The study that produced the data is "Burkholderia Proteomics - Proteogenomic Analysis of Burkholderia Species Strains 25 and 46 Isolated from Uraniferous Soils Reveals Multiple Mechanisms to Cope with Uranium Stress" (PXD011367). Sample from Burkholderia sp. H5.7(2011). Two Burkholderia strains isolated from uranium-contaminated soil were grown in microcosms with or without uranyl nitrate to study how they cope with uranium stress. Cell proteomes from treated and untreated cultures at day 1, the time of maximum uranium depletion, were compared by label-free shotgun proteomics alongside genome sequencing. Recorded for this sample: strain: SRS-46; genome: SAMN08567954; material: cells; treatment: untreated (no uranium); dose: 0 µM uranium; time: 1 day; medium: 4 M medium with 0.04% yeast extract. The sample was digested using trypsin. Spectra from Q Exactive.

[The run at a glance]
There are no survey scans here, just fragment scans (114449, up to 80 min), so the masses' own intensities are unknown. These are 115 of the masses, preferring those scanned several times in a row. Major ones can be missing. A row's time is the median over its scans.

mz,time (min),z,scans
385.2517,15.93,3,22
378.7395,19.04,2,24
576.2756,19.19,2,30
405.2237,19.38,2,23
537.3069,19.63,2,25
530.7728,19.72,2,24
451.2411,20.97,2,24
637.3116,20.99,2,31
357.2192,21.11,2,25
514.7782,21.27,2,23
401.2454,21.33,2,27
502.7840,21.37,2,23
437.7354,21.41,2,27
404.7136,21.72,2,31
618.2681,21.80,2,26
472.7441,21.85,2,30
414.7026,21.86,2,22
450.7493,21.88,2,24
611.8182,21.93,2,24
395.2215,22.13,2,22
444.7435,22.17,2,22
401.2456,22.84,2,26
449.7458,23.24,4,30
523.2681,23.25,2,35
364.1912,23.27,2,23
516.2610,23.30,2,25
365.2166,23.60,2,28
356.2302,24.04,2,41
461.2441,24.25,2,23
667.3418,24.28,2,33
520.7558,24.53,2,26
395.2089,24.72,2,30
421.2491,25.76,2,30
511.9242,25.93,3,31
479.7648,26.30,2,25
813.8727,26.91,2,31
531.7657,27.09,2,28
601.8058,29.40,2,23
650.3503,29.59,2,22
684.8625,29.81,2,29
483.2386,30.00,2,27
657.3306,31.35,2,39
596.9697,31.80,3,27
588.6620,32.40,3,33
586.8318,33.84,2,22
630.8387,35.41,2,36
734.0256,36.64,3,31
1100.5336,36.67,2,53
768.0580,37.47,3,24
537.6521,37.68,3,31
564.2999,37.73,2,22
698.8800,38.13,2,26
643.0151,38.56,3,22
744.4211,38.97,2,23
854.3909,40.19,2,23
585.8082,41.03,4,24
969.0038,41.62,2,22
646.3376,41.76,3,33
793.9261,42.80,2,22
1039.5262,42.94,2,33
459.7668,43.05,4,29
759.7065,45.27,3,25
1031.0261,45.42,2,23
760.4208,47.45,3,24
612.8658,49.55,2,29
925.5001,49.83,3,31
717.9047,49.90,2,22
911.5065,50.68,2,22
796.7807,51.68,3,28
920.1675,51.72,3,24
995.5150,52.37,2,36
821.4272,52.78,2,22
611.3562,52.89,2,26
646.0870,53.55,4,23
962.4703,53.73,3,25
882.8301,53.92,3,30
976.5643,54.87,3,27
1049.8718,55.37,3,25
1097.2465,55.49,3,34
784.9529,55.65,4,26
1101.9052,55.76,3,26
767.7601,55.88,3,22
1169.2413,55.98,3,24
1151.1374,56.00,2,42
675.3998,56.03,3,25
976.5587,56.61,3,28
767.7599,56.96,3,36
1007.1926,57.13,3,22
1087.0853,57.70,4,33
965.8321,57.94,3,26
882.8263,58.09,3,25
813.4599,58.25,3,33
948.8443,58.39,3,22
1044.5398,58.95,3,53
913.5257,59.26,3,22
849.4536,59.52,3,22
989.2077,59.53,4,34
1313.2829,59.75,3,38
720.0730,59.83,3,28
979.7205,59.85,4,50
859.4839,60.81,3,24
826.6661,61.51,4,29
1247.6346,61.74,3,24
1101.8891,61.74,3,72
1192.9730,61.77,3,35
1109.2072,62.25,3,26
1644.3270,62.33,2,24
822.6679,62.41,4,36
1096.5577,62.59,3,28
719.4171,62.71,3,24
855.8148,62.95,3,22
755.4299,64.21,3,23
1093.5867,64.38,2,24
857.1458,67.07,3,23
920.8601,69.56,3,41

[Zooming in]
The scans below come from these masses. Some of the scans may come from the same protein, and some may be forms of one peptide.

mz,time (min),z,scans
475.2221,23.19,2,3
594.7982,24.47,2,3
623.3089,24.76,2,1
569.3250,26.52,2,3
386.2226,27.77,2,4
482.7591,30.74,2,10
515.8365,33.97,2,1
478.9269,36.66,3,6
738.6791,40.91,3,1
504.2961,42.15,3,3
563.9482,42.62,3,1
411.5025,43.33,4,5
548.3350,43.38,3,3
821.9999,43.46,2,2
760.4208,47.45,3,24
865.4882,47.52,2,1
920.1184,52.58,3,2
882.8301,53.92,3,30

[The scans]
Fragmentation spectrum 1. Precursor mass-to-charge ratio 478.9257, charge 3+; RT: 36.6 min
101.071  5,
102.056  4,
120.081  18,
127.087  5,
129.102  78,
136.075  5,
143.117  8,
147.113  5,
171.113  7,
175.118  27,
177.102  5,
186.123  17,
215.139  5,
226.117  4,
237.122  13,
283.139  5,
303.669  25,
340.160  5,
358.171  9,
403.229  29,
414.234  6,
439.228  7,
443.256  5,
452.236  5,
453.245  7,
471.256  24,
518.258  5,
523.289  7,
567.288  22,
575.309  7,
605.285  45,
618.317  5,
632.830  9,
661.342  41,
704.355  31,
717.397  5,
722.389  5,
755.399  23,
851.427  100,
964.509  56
Possible identities:
1) IGDGKIFVSDVER (99%)
Protein: Nitrogen regulatory protein P-II (glnB_2, A0A081V2F3, Burkholderia cepacia)
Labelled peaks: 175.12 y1, 403.23 y3, 518.26 y4, 605.29 y5, 704.36 y6, 851.43 y7, 964.51 y8, 575.31 y10(2+), 632.83 y11(2+), 661.34 y12(2+), 171.11 b2, 471.26 b5, 453.25 b5-H2O, 143.12 a2, 186.12 internal GK, 358.17 internal GDGK, 414.23 internal DGKI, 102.06 imm E, 120.08 imm F

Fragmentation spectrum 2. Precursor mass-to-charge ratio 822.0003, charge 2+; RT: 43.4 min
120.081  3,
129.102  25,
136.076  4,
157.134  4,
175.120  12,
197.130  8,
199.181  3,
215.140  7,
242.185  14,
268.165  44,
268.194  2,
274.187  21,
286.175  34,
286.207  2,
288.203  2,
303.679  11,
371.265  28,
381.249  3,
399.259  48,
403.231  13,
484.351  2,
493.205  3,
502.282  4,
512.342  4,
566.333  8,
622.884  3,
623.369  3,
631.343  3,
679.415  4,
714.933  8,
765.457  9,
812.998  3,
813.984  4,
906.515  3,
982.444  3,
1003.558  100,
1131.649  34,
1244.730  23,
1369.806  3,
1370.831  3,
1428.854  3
Possible identities:
1) ITAIIKPFKLDEVR (99%)
Protein: Nitrogen regulatory protein P-II (glnB_2, A0A081V2F3, Burkholderia cepacia)
Labelled peaks: 175.12 y1, 274.19 y2, 403.23 y3, 631.34 y5, 906.52 y7, 1003.56 y8, 502.28 y8(2+), 1131.65 y9, 566.33 y9(2+), 1244.73 y10, 622.88 y10(2+), 679.42 y11(2+), 1428.85 y12, 714.93 y12(2+), 765.46 y13(2+), 215.14 b2, 286.18 b3, 399.26 b4, 512.34 b5, 1369.81 b12, 197.13 b2-H2O, 268.17 b3-H2O, 381.25 b4-H2O, 371.27 a4, 484.35 a5, 813.00 parent-H2O(2+), 242.19 internal IK, 120.08 imm F

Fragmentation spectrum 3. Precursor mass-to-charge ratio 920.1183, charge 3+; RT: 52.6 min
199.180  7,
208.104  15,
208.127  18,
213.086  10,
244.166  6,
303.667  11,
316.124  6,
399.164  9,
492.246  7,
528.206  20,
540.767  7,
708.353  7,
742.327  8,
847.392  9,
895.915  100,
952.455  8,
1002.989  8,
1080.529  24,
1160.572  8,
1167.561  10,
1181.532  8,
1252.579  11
Possible identities:
1) LLPDWETLPYDTFSPHQDLVSER (90%)
Protein: Transcription-repair-coupling factor (mfd, A0A2S8IY15, Burkholderia cepacia)
Labelled peaks: 492.25 y8(2+), 1080.53 y9, 540.77 y9(2+), 1167.56 y10, 708.35 y12(2+), 847.39 y14(2+), 895.92 y15(2+), 952.46 y16(2+), 1002.99 y17(2+), 199.18 a2, 213.09 internal PD, 316.12 internal WE, 399.16 internal PDW, 528.21 internal PDWE

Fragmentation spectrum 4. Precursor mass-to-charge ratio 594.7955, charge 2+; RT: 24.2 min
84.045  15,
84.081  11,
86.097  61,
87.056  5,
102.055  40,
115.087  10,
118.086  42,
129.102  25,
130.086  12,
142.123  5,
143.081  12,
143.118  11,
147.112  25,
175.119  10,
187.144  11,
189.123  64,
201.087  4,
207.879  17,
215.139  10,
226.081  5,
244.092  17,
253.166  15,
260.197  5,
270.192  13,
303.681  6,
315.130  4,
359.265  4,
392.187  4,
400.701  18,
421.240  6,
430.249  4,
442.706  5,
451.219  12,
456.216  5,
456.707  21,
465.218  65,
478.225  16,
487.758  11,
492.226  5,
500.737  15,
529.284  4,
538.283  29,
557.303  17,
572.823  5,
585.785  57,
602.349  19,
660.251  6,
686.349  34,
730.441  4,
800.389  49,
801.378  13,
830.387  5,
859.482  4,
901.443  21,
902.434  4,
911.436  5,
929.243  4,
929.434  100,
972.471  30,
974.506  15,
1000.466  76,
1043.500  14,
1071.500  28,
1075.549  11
Possible identities:
1) IRTGEENEAAV (99%)
Protein: Nitrogen regulatory protein P-II (glnB_2, A0A081V2F3, Burkholderia cepacia)
Labelled peaks: 118.09 y1, 189.12 y2, 270.19 b2, 557.30 b5, 686.35 b6, 800.39 b7, 400.70 b7(2+), 929.43 b8, 465.22 b8(2+), 1000.47 b9, 500.74 b9(2+), 1071.50 b10, 253.17 b2-NH3, 392.19 b7-NH3(2+), 456.22 b8-H2O(2+), 456.71 b8-NH3(2+), 492.23 b9-NH3(2+), 972.47 a9, 585.79 parent-H2O(2+), 115.09 internal AA-CO, 143.08 internal AA, 201.09 internal EA, 226.08 internal EN-H2O, 244.09 internal EN, 315.13 internal NEA, 84.05 imm E-H2O, 86.10 imm L/I, 87.06 imm N, 102.06 imm E

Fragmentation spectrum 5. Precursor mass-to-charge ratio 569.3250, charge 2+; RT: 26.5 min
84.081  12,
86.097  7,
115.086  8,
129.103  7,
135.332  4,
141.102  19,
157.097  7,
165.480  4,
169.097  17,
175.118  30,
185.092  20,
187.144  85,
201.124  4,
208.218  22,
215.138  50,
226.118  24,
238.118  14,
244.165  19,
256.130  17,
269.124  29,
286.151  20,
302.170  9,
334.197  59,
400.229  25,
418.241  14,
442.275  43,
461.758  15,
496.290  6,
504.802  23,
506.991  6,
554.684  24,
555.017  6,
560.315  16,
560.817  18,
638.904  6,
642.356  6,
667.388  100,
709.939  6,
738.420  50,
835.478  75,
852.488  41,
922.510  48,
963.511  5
Possible identities:
1) ERPILEPQR (99%)
Protein: Transcription-repair-coupling factor (mfd, A0A2S8IY15, Burkholderia cepacia)
Labelled peaks: 175.12 y1, 400.23 y3, 642.36 y5, 852.49 y7, 504.80 y8(2+), 286.15 b2, 496.29 b4, 738.42 b6, 835.48 b7, 418.24 b7(2+), 963.51 b8, 256.13 y4-H2O(2+), 269.12 b2-NH3, 560.32 parent-H2O(2+), 560.82 parent-NH3(2+), 86.10 imm L/I

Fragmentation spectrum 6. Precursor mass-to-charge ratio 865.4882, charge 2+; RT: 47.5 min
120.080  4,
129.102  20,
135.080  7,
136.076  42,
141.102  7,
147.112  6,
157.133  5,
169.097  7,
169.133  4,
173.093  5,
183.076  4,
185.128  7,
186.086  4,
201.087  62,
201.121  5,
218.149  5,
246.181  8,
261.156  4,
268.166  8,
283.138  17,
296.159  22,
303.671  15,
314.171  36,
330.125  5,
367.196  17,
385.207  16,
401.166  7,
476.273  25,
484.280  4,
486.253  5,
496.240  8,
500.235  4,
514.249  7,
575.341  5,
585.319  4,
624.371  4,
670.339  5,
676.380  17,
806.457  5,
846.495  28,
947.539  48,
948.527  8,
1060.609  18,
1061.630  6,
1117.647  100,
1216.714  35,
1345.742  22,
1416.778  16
Possible identities:
1) EALAEVGLTGLTVTEVK (99%)
Protein: Nitrogen regulatory protein P-II (glnB_2, A0A081V2F3, Burkholderia cepacia)
Labelled peaks: 147.11 y1, 246.18 y2, 476.27 y4, 575.34 y5, 676.38 y6, 846.50 y8, 947.54 y9, 1117.65 y11, 1216.71 y12, 1345.74 y13, 1416.78 y14, 201.09 b2, 314.17 b3, 385.21 b4, 514.25 b5, 670.34 b7, 129.10 y1-H2O, 183.08 b2-H2O, 296.16 b3-H2O, 367.20 b4-H2O, 496.24 b5-H2O, 173.09 a2, 486.25 a5, 157.13 internal AL-CO, 185.13 internal AL, 201.12 internal TV

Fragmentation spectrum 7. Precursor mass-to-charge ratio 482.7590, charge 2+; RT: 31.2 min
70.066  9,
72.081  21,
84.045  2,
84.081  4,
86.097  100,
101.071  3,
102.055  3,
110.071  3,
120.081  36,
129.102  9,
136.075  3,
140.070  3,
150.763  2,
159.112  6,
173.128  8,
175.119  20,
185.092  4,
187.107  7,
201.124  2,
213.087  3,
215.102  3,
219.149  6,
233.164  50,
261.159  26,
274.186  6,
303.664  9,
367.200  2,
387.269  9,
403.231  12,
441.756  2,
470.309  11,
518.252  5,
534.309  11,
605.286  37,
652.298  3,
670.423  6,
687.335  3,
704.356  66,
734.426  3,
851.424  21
Against scan 1, the neutral mass is about 470.25 Da lighter. Recurring here: scan 1's y1, y3, y4, y5, y6 and y7.
Possible identities:
1) IFVSDVER (99%)
Protein: Nitrogen regulatory protein P-II (glnB_2, A0A081V2F3, Burkholderia cepacia)
Labelled peaks: 175.12 y1, 403.23 y3, 518.25 y4, 605.29 y5, 704.36 y6, 851.42 y7, 261.16 b2, 687.34 y6-NH3, 233.16 a2, 159.11 internal VS-CO, 187.11 internal VS, 215.10 internal DV, 72.08 imm V, 84.05 imm E-H2O, 86.10 imm L/I, 102.06 imm E, 120.08 imm F

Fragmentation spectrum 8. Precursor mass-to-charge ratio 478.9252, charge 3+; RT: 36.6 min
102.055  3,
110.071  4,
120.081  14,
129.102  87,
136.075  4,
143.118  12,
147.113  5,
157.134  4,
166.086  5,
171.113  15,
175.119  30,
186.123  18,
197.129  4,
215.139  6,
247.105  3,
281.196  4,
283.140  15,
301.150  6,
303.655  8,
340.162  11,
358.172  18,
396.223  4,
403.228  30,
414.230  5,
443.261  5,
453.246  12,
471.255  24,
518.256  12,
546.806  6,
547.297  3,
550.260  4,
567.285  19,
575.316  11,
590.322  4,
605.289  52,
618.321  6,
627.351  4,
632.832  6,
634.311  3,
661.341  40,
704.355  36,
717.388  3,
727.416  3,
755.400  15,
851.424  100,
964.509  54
Same precursor as scan 1 and at about the same time. Shared peaks include scan 1's y4, y5, y6, y7, y8, y10(2+), y11(2+) and y12(2+).
Possible identities:
1) IGDGKIFVSDVER (99%)
Protein: Nitrogen regulatory protein P-II (glnB_2, A0A081V2F3, Burkholderia cepacia)
Labelled peaks: 175.12 y1, 403.23 y3, 518.26 y4, 605.29 y5, 704.36 y6, 851.42 y7, 964.51 y8, 546.81 y9(2+), 575.32 y10(2+), 632.83 y11(2+), 661.34 y12(2+), 171.11 b2, 471.26 b5, 453.25 b5-H2O, 143.12 a2, 443.26 a5, 186.12 internal GK, 301.15 internal DGK, 358.17 internal GDGK, 102.06 imm E, 120.08 imm F

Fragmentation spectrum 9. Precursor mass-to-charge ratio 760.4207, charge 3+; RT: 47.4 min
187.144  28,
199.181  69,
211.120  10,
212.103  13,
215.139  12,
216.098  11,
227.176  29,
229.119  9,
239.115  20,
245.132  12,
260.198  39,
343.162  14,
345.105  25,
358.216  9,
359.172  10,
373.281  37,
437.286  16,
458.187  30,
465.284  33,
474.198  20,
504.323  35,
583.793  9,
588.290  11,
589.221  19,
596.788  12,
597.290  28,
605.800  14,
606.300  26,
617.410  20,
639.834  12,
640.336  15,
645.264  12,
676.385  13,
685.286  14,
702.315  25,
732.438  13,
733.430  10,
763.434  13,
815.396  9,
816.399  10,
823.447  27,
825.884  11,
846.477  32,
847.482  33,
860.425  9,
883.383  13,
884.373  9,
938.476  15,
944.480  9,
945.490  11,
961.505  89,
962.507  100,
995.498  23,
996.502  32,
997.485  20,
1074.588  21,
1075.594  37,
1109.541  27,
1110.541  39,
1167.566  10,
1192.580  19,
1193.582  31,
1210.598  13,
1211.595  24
Possible identities: not identified

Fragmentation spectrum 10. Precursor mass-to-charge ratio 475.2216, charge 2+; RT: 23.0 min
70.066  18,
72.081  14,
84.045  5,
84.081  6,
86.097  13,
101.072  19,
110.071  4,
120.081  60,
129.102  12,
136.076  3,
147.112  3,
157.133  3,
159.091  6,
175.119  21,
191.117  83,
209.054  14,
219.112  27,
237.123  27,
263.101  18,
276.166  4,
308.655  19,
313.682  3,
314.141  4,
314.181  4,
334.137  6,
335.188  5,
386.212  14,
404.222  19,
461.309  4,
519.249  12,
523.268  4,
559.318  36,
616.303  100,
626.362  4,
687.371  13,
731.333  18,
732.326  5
Possible identities:
1) AFDPDTQR (99%)
Protein: Transcription-repair-coupling factor (mfd, A0A2S8IY15, Burkholderia cepacia)
Labelled peaks: 175.12 y1, 404.22 y3, 519.25 y4, 616.30 y5, 308.66 y5(2+), 731.33 y6, 219.11 b2, 334.14 b3, 386.21 y3-H2O, 191.12 a2, 263.10 internal FD, 70.07 imm P, 84.05 imm Q-NH3, 101.07 imm Q, 120.08 imm F

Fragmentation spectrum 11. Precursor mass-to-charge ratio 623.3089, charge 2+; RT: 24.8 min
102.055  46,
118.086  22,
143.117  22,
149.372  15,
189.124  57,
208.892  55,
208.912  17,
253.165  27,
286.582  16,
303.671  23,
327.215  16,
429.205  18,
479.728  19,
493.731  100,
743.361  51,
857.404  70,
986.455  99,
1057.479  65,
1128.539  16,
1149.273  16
Possible identities:
1) [+57.0215]-IRTGEENEAAV (35%)
2) IRTGEE[+57.0215]NEAAV (15%)
3) IRTGE[+57.0215]ENEAAV (15%)
These differ only in where the modification sits.
Protein: Nitrogen regulatory protein P-II (glnB_2, A0A081V2F3, Burkholderia cepacia), if the peptide is right
Labelled peaks (best match): 118.09 y1, 189.12 y2, 327.22 b2, 743.36 b6, 857.40 b7, 429.21 b7(2+), 986.46 b8, 493.73 b8(2+), 1057.48 b9, 1128.54 b10, 143.12 a1, 102.06 imm E

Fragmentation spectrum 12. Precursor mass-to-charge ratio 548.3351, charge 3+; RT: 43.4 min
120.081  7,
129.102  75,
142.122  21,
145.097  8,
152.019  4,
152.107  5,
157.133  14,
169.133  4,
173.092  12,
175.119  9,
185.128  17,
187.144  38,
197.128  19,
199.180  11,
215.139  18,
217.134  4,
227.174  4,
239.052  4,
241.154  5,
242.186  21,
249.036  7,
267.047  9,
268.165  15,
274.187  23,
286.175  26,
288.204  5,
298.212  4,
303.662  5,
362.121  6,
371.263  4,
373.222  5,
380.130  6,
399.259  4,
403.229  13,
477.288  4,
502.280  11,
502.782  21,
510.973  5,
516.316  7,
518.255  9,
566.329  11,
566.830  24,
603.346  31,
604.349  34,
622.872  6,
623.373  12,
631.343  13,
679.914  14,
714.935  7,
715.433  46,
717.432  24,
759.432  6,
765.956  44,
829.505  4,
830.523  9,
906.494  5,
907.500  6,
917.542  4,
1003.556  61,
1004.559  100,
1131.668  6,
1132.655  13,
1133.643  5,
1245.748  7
The same neutral mass as scan 2, at another charge and at about the same time. Recurring here: that scan's y3, y5, y7, y8, y8(2+), y9(2+), y10(2+) and y12(2+).
Possible identities:
1) ITAIIKPFKLDEVR (99%)
Protein: Nitrogen regulatory protein P-II (glnB_2, A0A081V2F3, Burkholderia cepacia)
Labelled peaks: 175.12 y1, 274.19 y2, 403.23 y3, 518.26 y4, 631.34 y5, 759.43 y6, 906.49 y7, 1003.56 y8, 502.28 y8(2+), 566.33 y9(2+), 622.87 y10(2+), 714.94 y12(2+), 215.14 b2, 286.18 b3, 399.26 b4, 197.13 b2-H2O, 268.17 b3-H2O, 187.14 a2, 371.26 a4, 298.21 internal AII, 373.22 internal KPF, 120.08 imm F, 907.50 y7 isotope

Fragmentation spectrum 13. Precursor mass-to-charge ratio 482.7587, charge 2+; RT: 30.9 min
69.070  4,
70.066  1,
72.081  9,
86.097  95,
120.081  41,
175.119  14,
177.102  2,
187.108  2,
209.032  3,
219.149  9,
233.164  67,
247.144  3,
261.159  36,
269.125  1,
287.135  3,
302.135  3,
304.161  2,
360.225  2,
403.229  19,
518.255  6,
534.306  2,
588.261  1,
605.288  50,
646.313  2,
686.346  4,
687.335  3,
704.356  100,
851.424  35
The same precursor as scan 7 and at about the same time. Recurring here: scan 7's b2, y1, y3, y4, y5, y6 and y7.
Possible identities:
1) IFVSDVER (99%)
Protein: Nitrogen regulatory protein P-II (glnB_2, A0A081V2F3, Burkholderia cepacia)
Labelled peaks: 175.12 y1, 304.16 y2, 403.23 y3, 518.26 y4, 605.29 y5, 704.36 y6, 851.42 y7, 261.16 b2, 360.23 b3, 287.14 y2-NH3, 588.26 y5-NH3, 686.35 y6-H2O, 687.34 y6-NH3, 233.16 a2, 187.11 internal VS, 219.15 internal FV-CO, 247.14 internal FV, 302.14 internal VSD, 72.08 imm V, 86.10 imm L/I, 120.08 imm F

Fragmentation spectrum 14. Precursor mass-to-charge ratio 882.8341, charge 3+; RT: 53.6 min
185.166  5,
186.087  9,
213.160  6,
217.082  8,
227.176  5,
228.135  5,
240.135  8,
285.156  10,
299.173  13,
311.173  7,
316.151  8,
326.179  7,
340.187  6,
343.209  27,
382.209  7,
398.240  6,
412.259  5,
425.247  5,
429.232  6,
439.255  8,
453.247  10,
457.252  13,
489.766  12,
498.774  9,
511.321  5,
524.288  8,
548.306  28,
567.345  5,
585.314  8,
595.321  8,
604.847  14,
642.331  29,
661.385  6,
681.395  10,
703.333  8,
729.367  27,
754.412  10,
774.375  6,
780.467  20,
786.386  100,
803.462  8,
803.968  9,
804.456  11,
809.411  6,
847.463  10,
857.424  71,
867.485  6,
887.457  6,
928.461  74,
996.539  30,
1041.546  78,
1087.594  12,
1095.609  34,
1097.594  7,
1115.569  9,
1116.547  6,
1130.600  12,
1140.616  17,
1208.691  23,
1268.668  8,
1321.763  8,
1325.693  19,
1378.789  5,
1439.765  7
Possible identities: unknown

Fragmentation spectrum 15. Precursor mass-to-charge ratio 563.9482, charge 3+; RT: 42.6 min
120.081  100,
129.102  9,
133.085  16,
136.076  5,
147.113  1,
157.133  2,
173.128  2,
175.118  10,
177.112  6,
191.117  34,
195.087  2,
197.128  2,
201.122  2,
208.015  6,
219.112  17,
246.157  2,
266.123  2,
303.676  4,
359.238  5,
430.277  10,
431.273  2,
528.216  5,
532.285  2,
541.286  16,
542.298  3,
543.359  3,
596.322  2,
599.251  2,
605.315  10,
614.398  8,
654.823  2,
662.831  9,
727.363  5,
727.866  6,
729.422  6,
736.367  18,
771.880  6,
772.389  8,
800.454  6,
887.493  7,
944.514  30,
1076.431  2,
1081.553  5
Possible identities:
1) FAFDGAHGSADALAIAR (99%)
Protein: Transcription-repair-coupling factor (mfd, A0A2S8IY15, Burkholderia cepacia)
Labelled peaks: 175.12 y1, 246.16 y2, 359.24 y3, 430.28 y4, 543.36 y5, 614.40 y6, 729.42 y7, 800.45 y8, 887.49 y9, 944.51 y10, 541.29 y11(2+), 605.32 y13(2+), 662.83 y14(2+), 736.37 y15(2+), 771.88 y16(2+), 219.11 b2, 1076.43 b11, 532.29 y11-H2O(2+), 596.32 y13-H2O(2+), 727.36 y15-H2O(2+), 191.12 a2, 195.09 internal HG, 266.12 internal GAH, 120.08 imm F, 727.87 y15-H2O(2+) isotope, 772.39 y16(2+) isotope

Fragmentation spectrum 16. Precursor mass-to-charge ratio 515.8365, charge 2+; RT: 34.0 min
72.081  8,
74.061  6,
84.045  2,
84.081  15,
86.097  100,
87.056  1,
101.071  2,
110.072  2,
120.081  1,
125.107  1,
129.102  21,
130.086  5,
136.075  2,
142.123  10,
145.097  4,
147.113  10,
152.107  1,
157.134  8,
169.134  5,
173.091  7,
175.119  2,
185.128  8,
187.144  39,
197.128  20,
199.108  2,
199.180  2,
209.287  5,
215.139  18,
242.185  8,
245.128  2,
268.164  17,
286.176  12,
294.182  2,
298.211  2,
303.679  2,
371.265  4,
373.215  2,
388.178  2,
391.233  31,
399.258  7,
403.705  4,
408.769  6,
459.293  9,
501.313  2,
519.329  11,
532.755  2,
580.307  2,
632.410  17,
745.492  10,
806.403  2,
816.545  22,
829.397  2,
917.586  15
Compared with scan 12, this peptide measures about 612.33 Da lighter. Shared peaks include scan 12's b2, b3 and b4. Shifted by that mass, divided by the ion's charge: that scan's y6 to 147.11 (y1 here), y8 to 391.23 (y3 here), y12(2+) to 408.77 (y7(2+) here).
Possible identities:
1) ITAIIKPFK (99%)
Protein: Nitrogen regulatory protein P-II (glnB_2, A0A081V2F3, Burkholderia cepacia)
Labelled peaks: 147.11 y1, 294.18 y2, 391.23 y3, 519.33 y4, 632.41 y5, 745.49 y6, 816.55 y7, 408.77 y7(2+), 917.59 y8, 459.29 y8(2+), 215.14 b2, 286.18 b3, 399.26 b4, 129.10 y1-H2O, 130.09 y1-NH3, 197.13 b2-H2O, 268.16 b3-H2O, 187.14 a2, 371.27 a4, 145.10 internal TA-CO, 157.13 internal AI-CO, 173.09 internal TA, 185.13 internal AI, 242.19 internal IK, 245.13 internal PF, 298.21 internal AII, 74.06 imm T, 84.08 imm K-NH3, 86.10 imm L/I, 120.08 imm F

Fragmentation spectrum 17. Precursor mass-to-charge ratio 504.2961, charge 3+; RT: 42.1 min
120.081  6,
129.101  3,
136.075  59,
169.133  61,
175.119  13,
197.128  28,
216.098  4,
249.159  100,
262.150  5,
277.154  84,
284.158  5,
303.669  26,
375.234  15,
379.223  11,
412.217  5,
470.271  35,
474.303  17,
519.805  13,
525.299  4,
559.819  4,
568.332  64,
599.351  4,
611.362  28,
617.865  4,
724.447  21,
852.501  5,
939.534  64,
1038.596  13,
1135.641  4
Possible identities:
1) LYVPVSQLHVISR (99%)
Protein: Transcription-repair-coupling factor (mfd, A0A2S8IY15, Burkholderia cepacia)
Labelled peaks: 175.12 y1, 262.15 y2, 375.23 y3, 474.30 y4, 611.36 y5, 724.45 y6, 852.50 y7, 939.53 y8, 470.27 y8(2+), 1038.60 y9, 519.81 y9(2+), 568.33 y10(2+), 379.22 y10(3+), 617.87 y11(2+), 277.15 b2, 559.82 b10-H2O(2+), 249.16 a2, 169.13 internal VP-CO, 197.13 internal VP, 216.10 internal SQ, 284.16 internal PVS, 412.22 internal PVSQ, 525.30 internal PVSQL, 136.08 imm Y

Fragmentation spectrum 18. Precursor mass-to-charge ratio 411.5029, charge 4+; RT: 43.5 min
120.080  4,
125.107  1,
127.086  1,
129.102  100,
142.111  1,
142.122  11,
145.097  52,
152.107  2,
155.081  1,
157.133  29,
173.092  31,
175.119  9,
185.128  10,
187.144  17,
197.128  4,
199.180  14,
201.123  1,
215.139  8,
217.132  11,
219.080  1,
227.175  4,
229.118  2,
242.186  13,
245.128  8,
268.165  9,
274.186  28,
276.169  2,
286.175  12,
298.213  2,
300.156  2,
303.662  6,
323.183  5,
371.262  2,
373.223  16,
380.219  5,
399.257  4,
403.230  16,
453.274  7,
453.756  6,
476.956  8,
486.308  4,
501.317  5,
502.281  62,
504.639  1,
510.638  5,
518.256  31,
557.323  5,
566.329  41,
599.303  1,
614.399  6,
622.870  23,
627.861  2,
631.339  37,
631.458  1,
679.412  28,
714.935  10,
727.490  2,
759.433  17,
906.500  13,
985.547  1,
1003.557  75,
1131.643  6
The same neutral mass as scan 12, in a different charge state and at about the same time. Shared peaks include that scan's y5, y6, y7, y8, y8(2+), y9(2+), y10(2+) and y12(2+).
Possible identities:
1) ITAIIKPFKLDEVR (99%)
Protein: Nitrogen regulatory protein P-II (glnB_2, A0A081V2F3, Burkholderia cepacia)
Labelled peaks: 175.12 y1, 274.19 y2, 403.23 y3, 518.26 y4, 631.34 y5, 759.43 y6, 380.22 y6(2+), 906.50 y7, 453.76 y7(2+), 1003.56 y8, 502.28 y8(2+), 1131.64 y9, 566.33 y9(2+), 622.87 y10(2+), 679.41 y11(2+), 453.27 y11(3+), 714.94 y12(2+), 476.96 y12(3+), 510.64 y13(3+), 215.14 b2, 286.18 b3, 399.26 b4, 985.55 y8-H2O, 557.32 y9-H2O(2+), 197.13 b2-H2O, 268.17 b3-H2O, 187.14 a2, 371.26 a4, 145.10 internal TA-CO, 155.08 internal TA-H2O, 157.13 internal AI-CO, 173.09 internal TA, 185.13 internal AI, 199.18 internal II-CO, 201.12 internal LD-CO, 217.13 internal PF-CO, 227.18 internal II, 229.12 internal LD, 242.19 internal IK, 245.13 internal PF, 276.17 internal FK, 298.21 internal AII, 373.22 internal KPF, 486.31 internal IKPF, 501.32 internal KPFK, 120.08 imm F

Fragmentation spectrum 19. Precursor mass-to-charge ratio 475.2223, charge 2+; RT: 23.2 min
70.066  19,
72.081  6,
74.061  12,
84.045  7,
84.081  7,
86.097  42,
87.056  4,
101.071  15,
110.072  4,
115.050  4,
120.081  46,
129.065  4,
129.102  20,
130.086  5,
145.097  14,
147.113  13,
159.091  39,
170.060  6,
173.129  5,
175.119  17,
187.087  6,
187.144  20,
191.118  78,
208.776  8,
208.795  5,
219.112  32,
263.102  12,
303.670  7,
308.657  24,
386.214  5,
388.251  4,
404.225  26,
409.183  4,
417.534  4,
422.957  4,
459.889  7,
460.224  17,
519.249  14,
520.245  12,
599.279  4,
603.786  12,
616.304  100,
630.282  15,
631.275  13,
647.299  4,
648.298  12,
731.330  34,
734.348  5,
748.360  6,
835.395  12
Same precursor as scan 10 and at about the same time. Shared peaks include that scan's b2, y1, y3, y4, y5, y5(2+) and y6.
Possible identities:
1) AFDPDTQR (99%)
Protein: Transcription-repair-coupling factor (mfd, A0A2S8IY15, Burkholderia cepacia)
Labelled peaks: 175.12 y1, 404.23 y3, 519.25 y4, 616.30 y5, 308.66 y5(2+), 731.33 y6, 219.11 b2, 386.21 y3-H2O, 599.28 y5-NH3, 191.12 a2, 263.10 internal FD, 70.07 imm P, 74.06 imm T, 84.05 imm Q-NH3, 101.07 imm Q, 120.08 imm F

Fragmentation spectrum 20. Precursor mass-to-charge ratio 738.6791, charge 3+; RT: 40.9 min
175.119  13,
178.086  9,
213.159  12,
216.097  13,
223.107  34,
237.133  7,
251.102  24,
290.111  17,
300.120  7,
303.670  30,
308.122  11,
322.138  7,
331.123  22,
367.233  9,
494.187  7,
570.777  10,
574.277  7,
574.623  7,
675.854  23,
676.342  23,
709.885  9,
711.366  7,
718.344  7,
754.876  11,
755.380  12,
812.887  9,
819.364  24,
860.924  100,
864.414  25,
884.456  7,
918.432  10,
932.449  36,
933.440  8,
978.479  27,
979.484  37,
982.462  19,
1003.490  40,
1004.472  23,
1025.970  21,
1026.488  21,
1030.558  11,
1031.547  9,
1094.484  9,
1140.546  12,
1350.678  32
Possible identities:
1) YSGADPDSAPLHALGSGQWER (99%)
Protein: Transcription-repair-coupling factor (mfd, A0A2S8IY15, Burkholderia cepacia)
Labelled peaks: 175.12 y1, 819.36 y7, 932.45 y8, 1003.49 y9, 1140.55 y10, 570.78 y10(2+), 1350.68 y12, 675.85 y12(2+), 711.37 y13(2+), 754.88 y14(2+), 860.92 y16(2+), 918.43 y17(2+), 982.46 y19(2+), 1025.97 y20(2+), 251.10 b2, 308.12 b3, 494.19 b5, 290.11 b3-H2O, 223.11 a2, 216.10 internal SGA, 331.12 internal SGAD, 755.38 y14(2+) isotope

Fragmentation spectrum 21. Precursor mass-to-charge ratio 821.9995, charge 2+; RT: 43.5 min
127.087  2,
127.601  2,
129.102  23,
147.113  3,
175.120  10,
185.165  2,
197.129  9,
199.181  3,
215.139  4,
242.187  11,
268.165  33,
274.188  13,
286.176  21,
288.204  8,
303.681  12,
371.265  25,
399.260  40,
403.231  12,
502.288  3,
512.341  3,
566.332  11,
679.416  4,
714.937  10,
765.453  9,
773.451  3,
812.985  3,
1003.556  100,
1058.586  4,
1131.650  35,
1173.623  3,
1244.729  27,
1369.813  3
Same neutral mass as scan 12, at another charge and at about the same time. Recurring here: scan 12's b4, y1, y2, y3, y8, y8(2+), y9(2+) and y12(2+).
Possible identities:
1) ITAIIKPFKLDEVR (99%)
Protein: Nitrogen regulatory protein P-II (glnB_2, A0A081V2F3, Burkholderia cepacia)
Labelled peaks: 175.12 y1, 274.19 y2, 403.23 y3, 1003.56 y8, 502.29 y8(2+), 1131.65 y9, 566.33 y9(2+), 1244.73 y10, 679.42 y11(2+), 714.94 y12(2+), 765.45 y13(2+), 215.14 b2, 286.18 b3, 399.26 b4, 512.34 b5, 1369.81 b12, 197.13 b2-H2O, 268.17 b3-H2O, 371.27 a4, 812.99 parent-H2O(2+), 242.19 internal IK

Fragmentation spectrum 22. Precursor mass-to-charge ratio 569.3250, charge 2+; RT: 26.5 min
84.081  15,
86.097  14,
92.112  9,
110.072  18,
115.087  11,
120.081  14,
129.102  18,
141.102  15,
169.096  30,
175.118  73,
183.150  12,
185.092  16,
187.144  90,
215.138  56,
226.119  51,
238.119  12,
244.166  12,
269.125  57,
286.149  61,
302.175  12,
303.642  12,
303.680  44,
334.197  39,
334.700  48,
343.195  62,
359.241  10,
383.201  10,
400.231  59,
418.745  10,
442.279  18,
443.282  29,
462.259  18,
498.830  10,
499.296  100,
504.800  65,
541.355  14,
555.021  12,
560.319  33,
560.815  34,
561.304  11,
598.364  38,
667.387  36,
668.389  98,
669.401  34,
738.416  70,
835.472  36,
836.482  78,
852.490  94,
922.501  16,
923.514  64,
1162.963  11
The same precursor as scan 5 and at about the same time. Recurring here: that scan's b2, b6, b7, y1, y3, y7 and y8(2+).
Possible identities:
1) ERPILEPQR (98%)
Protein: Transcription-repair-coupling factor (mfd, A0A2S8IY15, Burkholderia cepacia)
Labelled peaks: 175.12 y1, 400.23 y3, 852.49 y7, 504.80 y8(2+), 286.15 b2, 383.20 b3, 738.42 b6, 835.47 b7, 269.13 b2-NH3, 560.32 parent-H2O(2+), 560.82 parent-NH3(2+), 86.10 imm L/I

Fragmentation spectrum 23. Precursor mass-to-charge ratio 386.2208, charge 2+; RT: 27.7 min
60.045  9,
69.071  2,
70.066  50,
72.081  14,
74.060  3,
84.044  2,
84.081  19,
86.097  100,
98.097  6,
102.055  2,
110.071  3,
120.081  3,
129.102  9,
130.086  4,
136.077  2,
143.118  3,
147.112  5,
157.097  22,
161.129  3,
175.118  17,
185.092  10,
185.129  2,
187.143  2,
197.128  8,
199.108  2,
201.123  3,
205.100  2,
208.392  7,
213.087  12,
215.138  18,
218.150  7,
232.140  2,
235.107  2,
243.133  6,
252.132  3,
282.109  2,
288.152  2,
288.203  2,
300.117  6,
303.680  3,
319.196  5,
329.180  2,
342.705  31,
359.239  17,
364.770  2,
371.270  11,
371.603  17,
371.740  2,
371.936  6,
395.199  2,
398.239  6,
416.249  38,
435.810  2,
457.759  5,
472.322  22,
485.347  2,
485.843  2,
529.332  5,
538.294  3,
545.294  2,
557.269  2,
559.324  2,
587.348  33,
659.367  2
Possible identities:
1) SPDLAIR (90%)
Protein: Transcription-repair-coupling factor (mfd, A0A2S8IY15, Burkholderia cepacia)
Labelled peaks: 175.12 y1, 288.20 y2, 359.24 y3, 472.32 y4, 587.35 y5, 342.71 y6(2+), 185.09 b2, 300.12 b3, 282.11 b3-H2O, 60.05 a1, 157.10 a2, 185.13 internal LA, 213.09 internal PD, 70.07 imm P, 86.10 imm L/I

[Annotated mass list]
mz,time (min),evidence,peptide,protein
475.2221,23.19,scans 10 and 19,AFDPDTQR,mfd
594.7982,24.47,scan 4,IRTGEENEAAV,Nitrogen regulatory protein P-II (A0A081V2F3)
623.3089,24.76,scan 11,[+57.0215]-IRTGEENEAAV (only a guess),"Nitrogen regulatory protein P-II (A0A081V2F3), if the peptide is right"
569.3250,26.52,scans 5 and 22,ERPILEPQR,mfd
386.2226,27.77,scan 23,SPDLAIR,mfd
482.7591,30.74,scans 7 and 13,IFVSDVER,Nitrogen regulatory protein P-II (A0A081V2F3)
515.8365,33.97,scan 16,ITAIIKPFK,Nitrogen regulatory protein P-II (A0A081V2F3)
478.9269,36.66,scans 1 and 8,IGDGKIFVSDVER,Nitrogen regulatory protein P-II (A0A081V2F3)
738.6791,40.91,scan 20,YSGADPDSAPLHALGSGQWER,mfd
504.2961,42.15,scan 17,LYVPVSQLHVISR,mfd
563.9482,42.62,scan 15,FAFDGAHGSADALAIAR,mfd
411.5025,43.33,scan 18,ITAIIKPFKLDEVR,Nitrogen regulatory protein P-II (A0A081V2F3)
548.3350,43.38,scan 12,ITAIIKPFKLDEVR,Nitrogen regulatory protein P-II (A0A081V2F3)
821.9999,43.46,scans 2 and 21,ITAIIKPFKLDEVR,Nitrogen regulatory protein P-II (A0A081V2F3)
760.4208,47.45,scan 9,unknown,-
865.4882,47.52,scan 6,EALAEVGLTGLTVTEVK,Nitrogen regulatory protein P-II (A0A081V2F3)
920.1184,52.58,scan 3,LLPDWETLPYDTFSPHQDLVSER,mfd
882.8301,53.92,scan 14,unknown,-

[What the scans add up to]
- Scans 1, 2, 4, 6, 7, 8, 12, 13, 16, 18 and 21: 6 peptides of Nitrogen regulatory protein P-II (glnB_2, A0A081V2F3, Burkholderia cepacia). These scans cover residues 4-34, 86-98 and 102-112 of its 112 residues. Scan 11 may belong here too.
- Scans 3, 5, 10, 15, 17, 19, 20, 22 and 23: 7 peptides of Transcription-repair-coupling factor (mfd, A0A2S8IY15, Burkholderia cepacia). These scans cover residues 22-38, 78-100, 203-210, 319-327, 523-556 and 1128-1134 of its 1156 residues.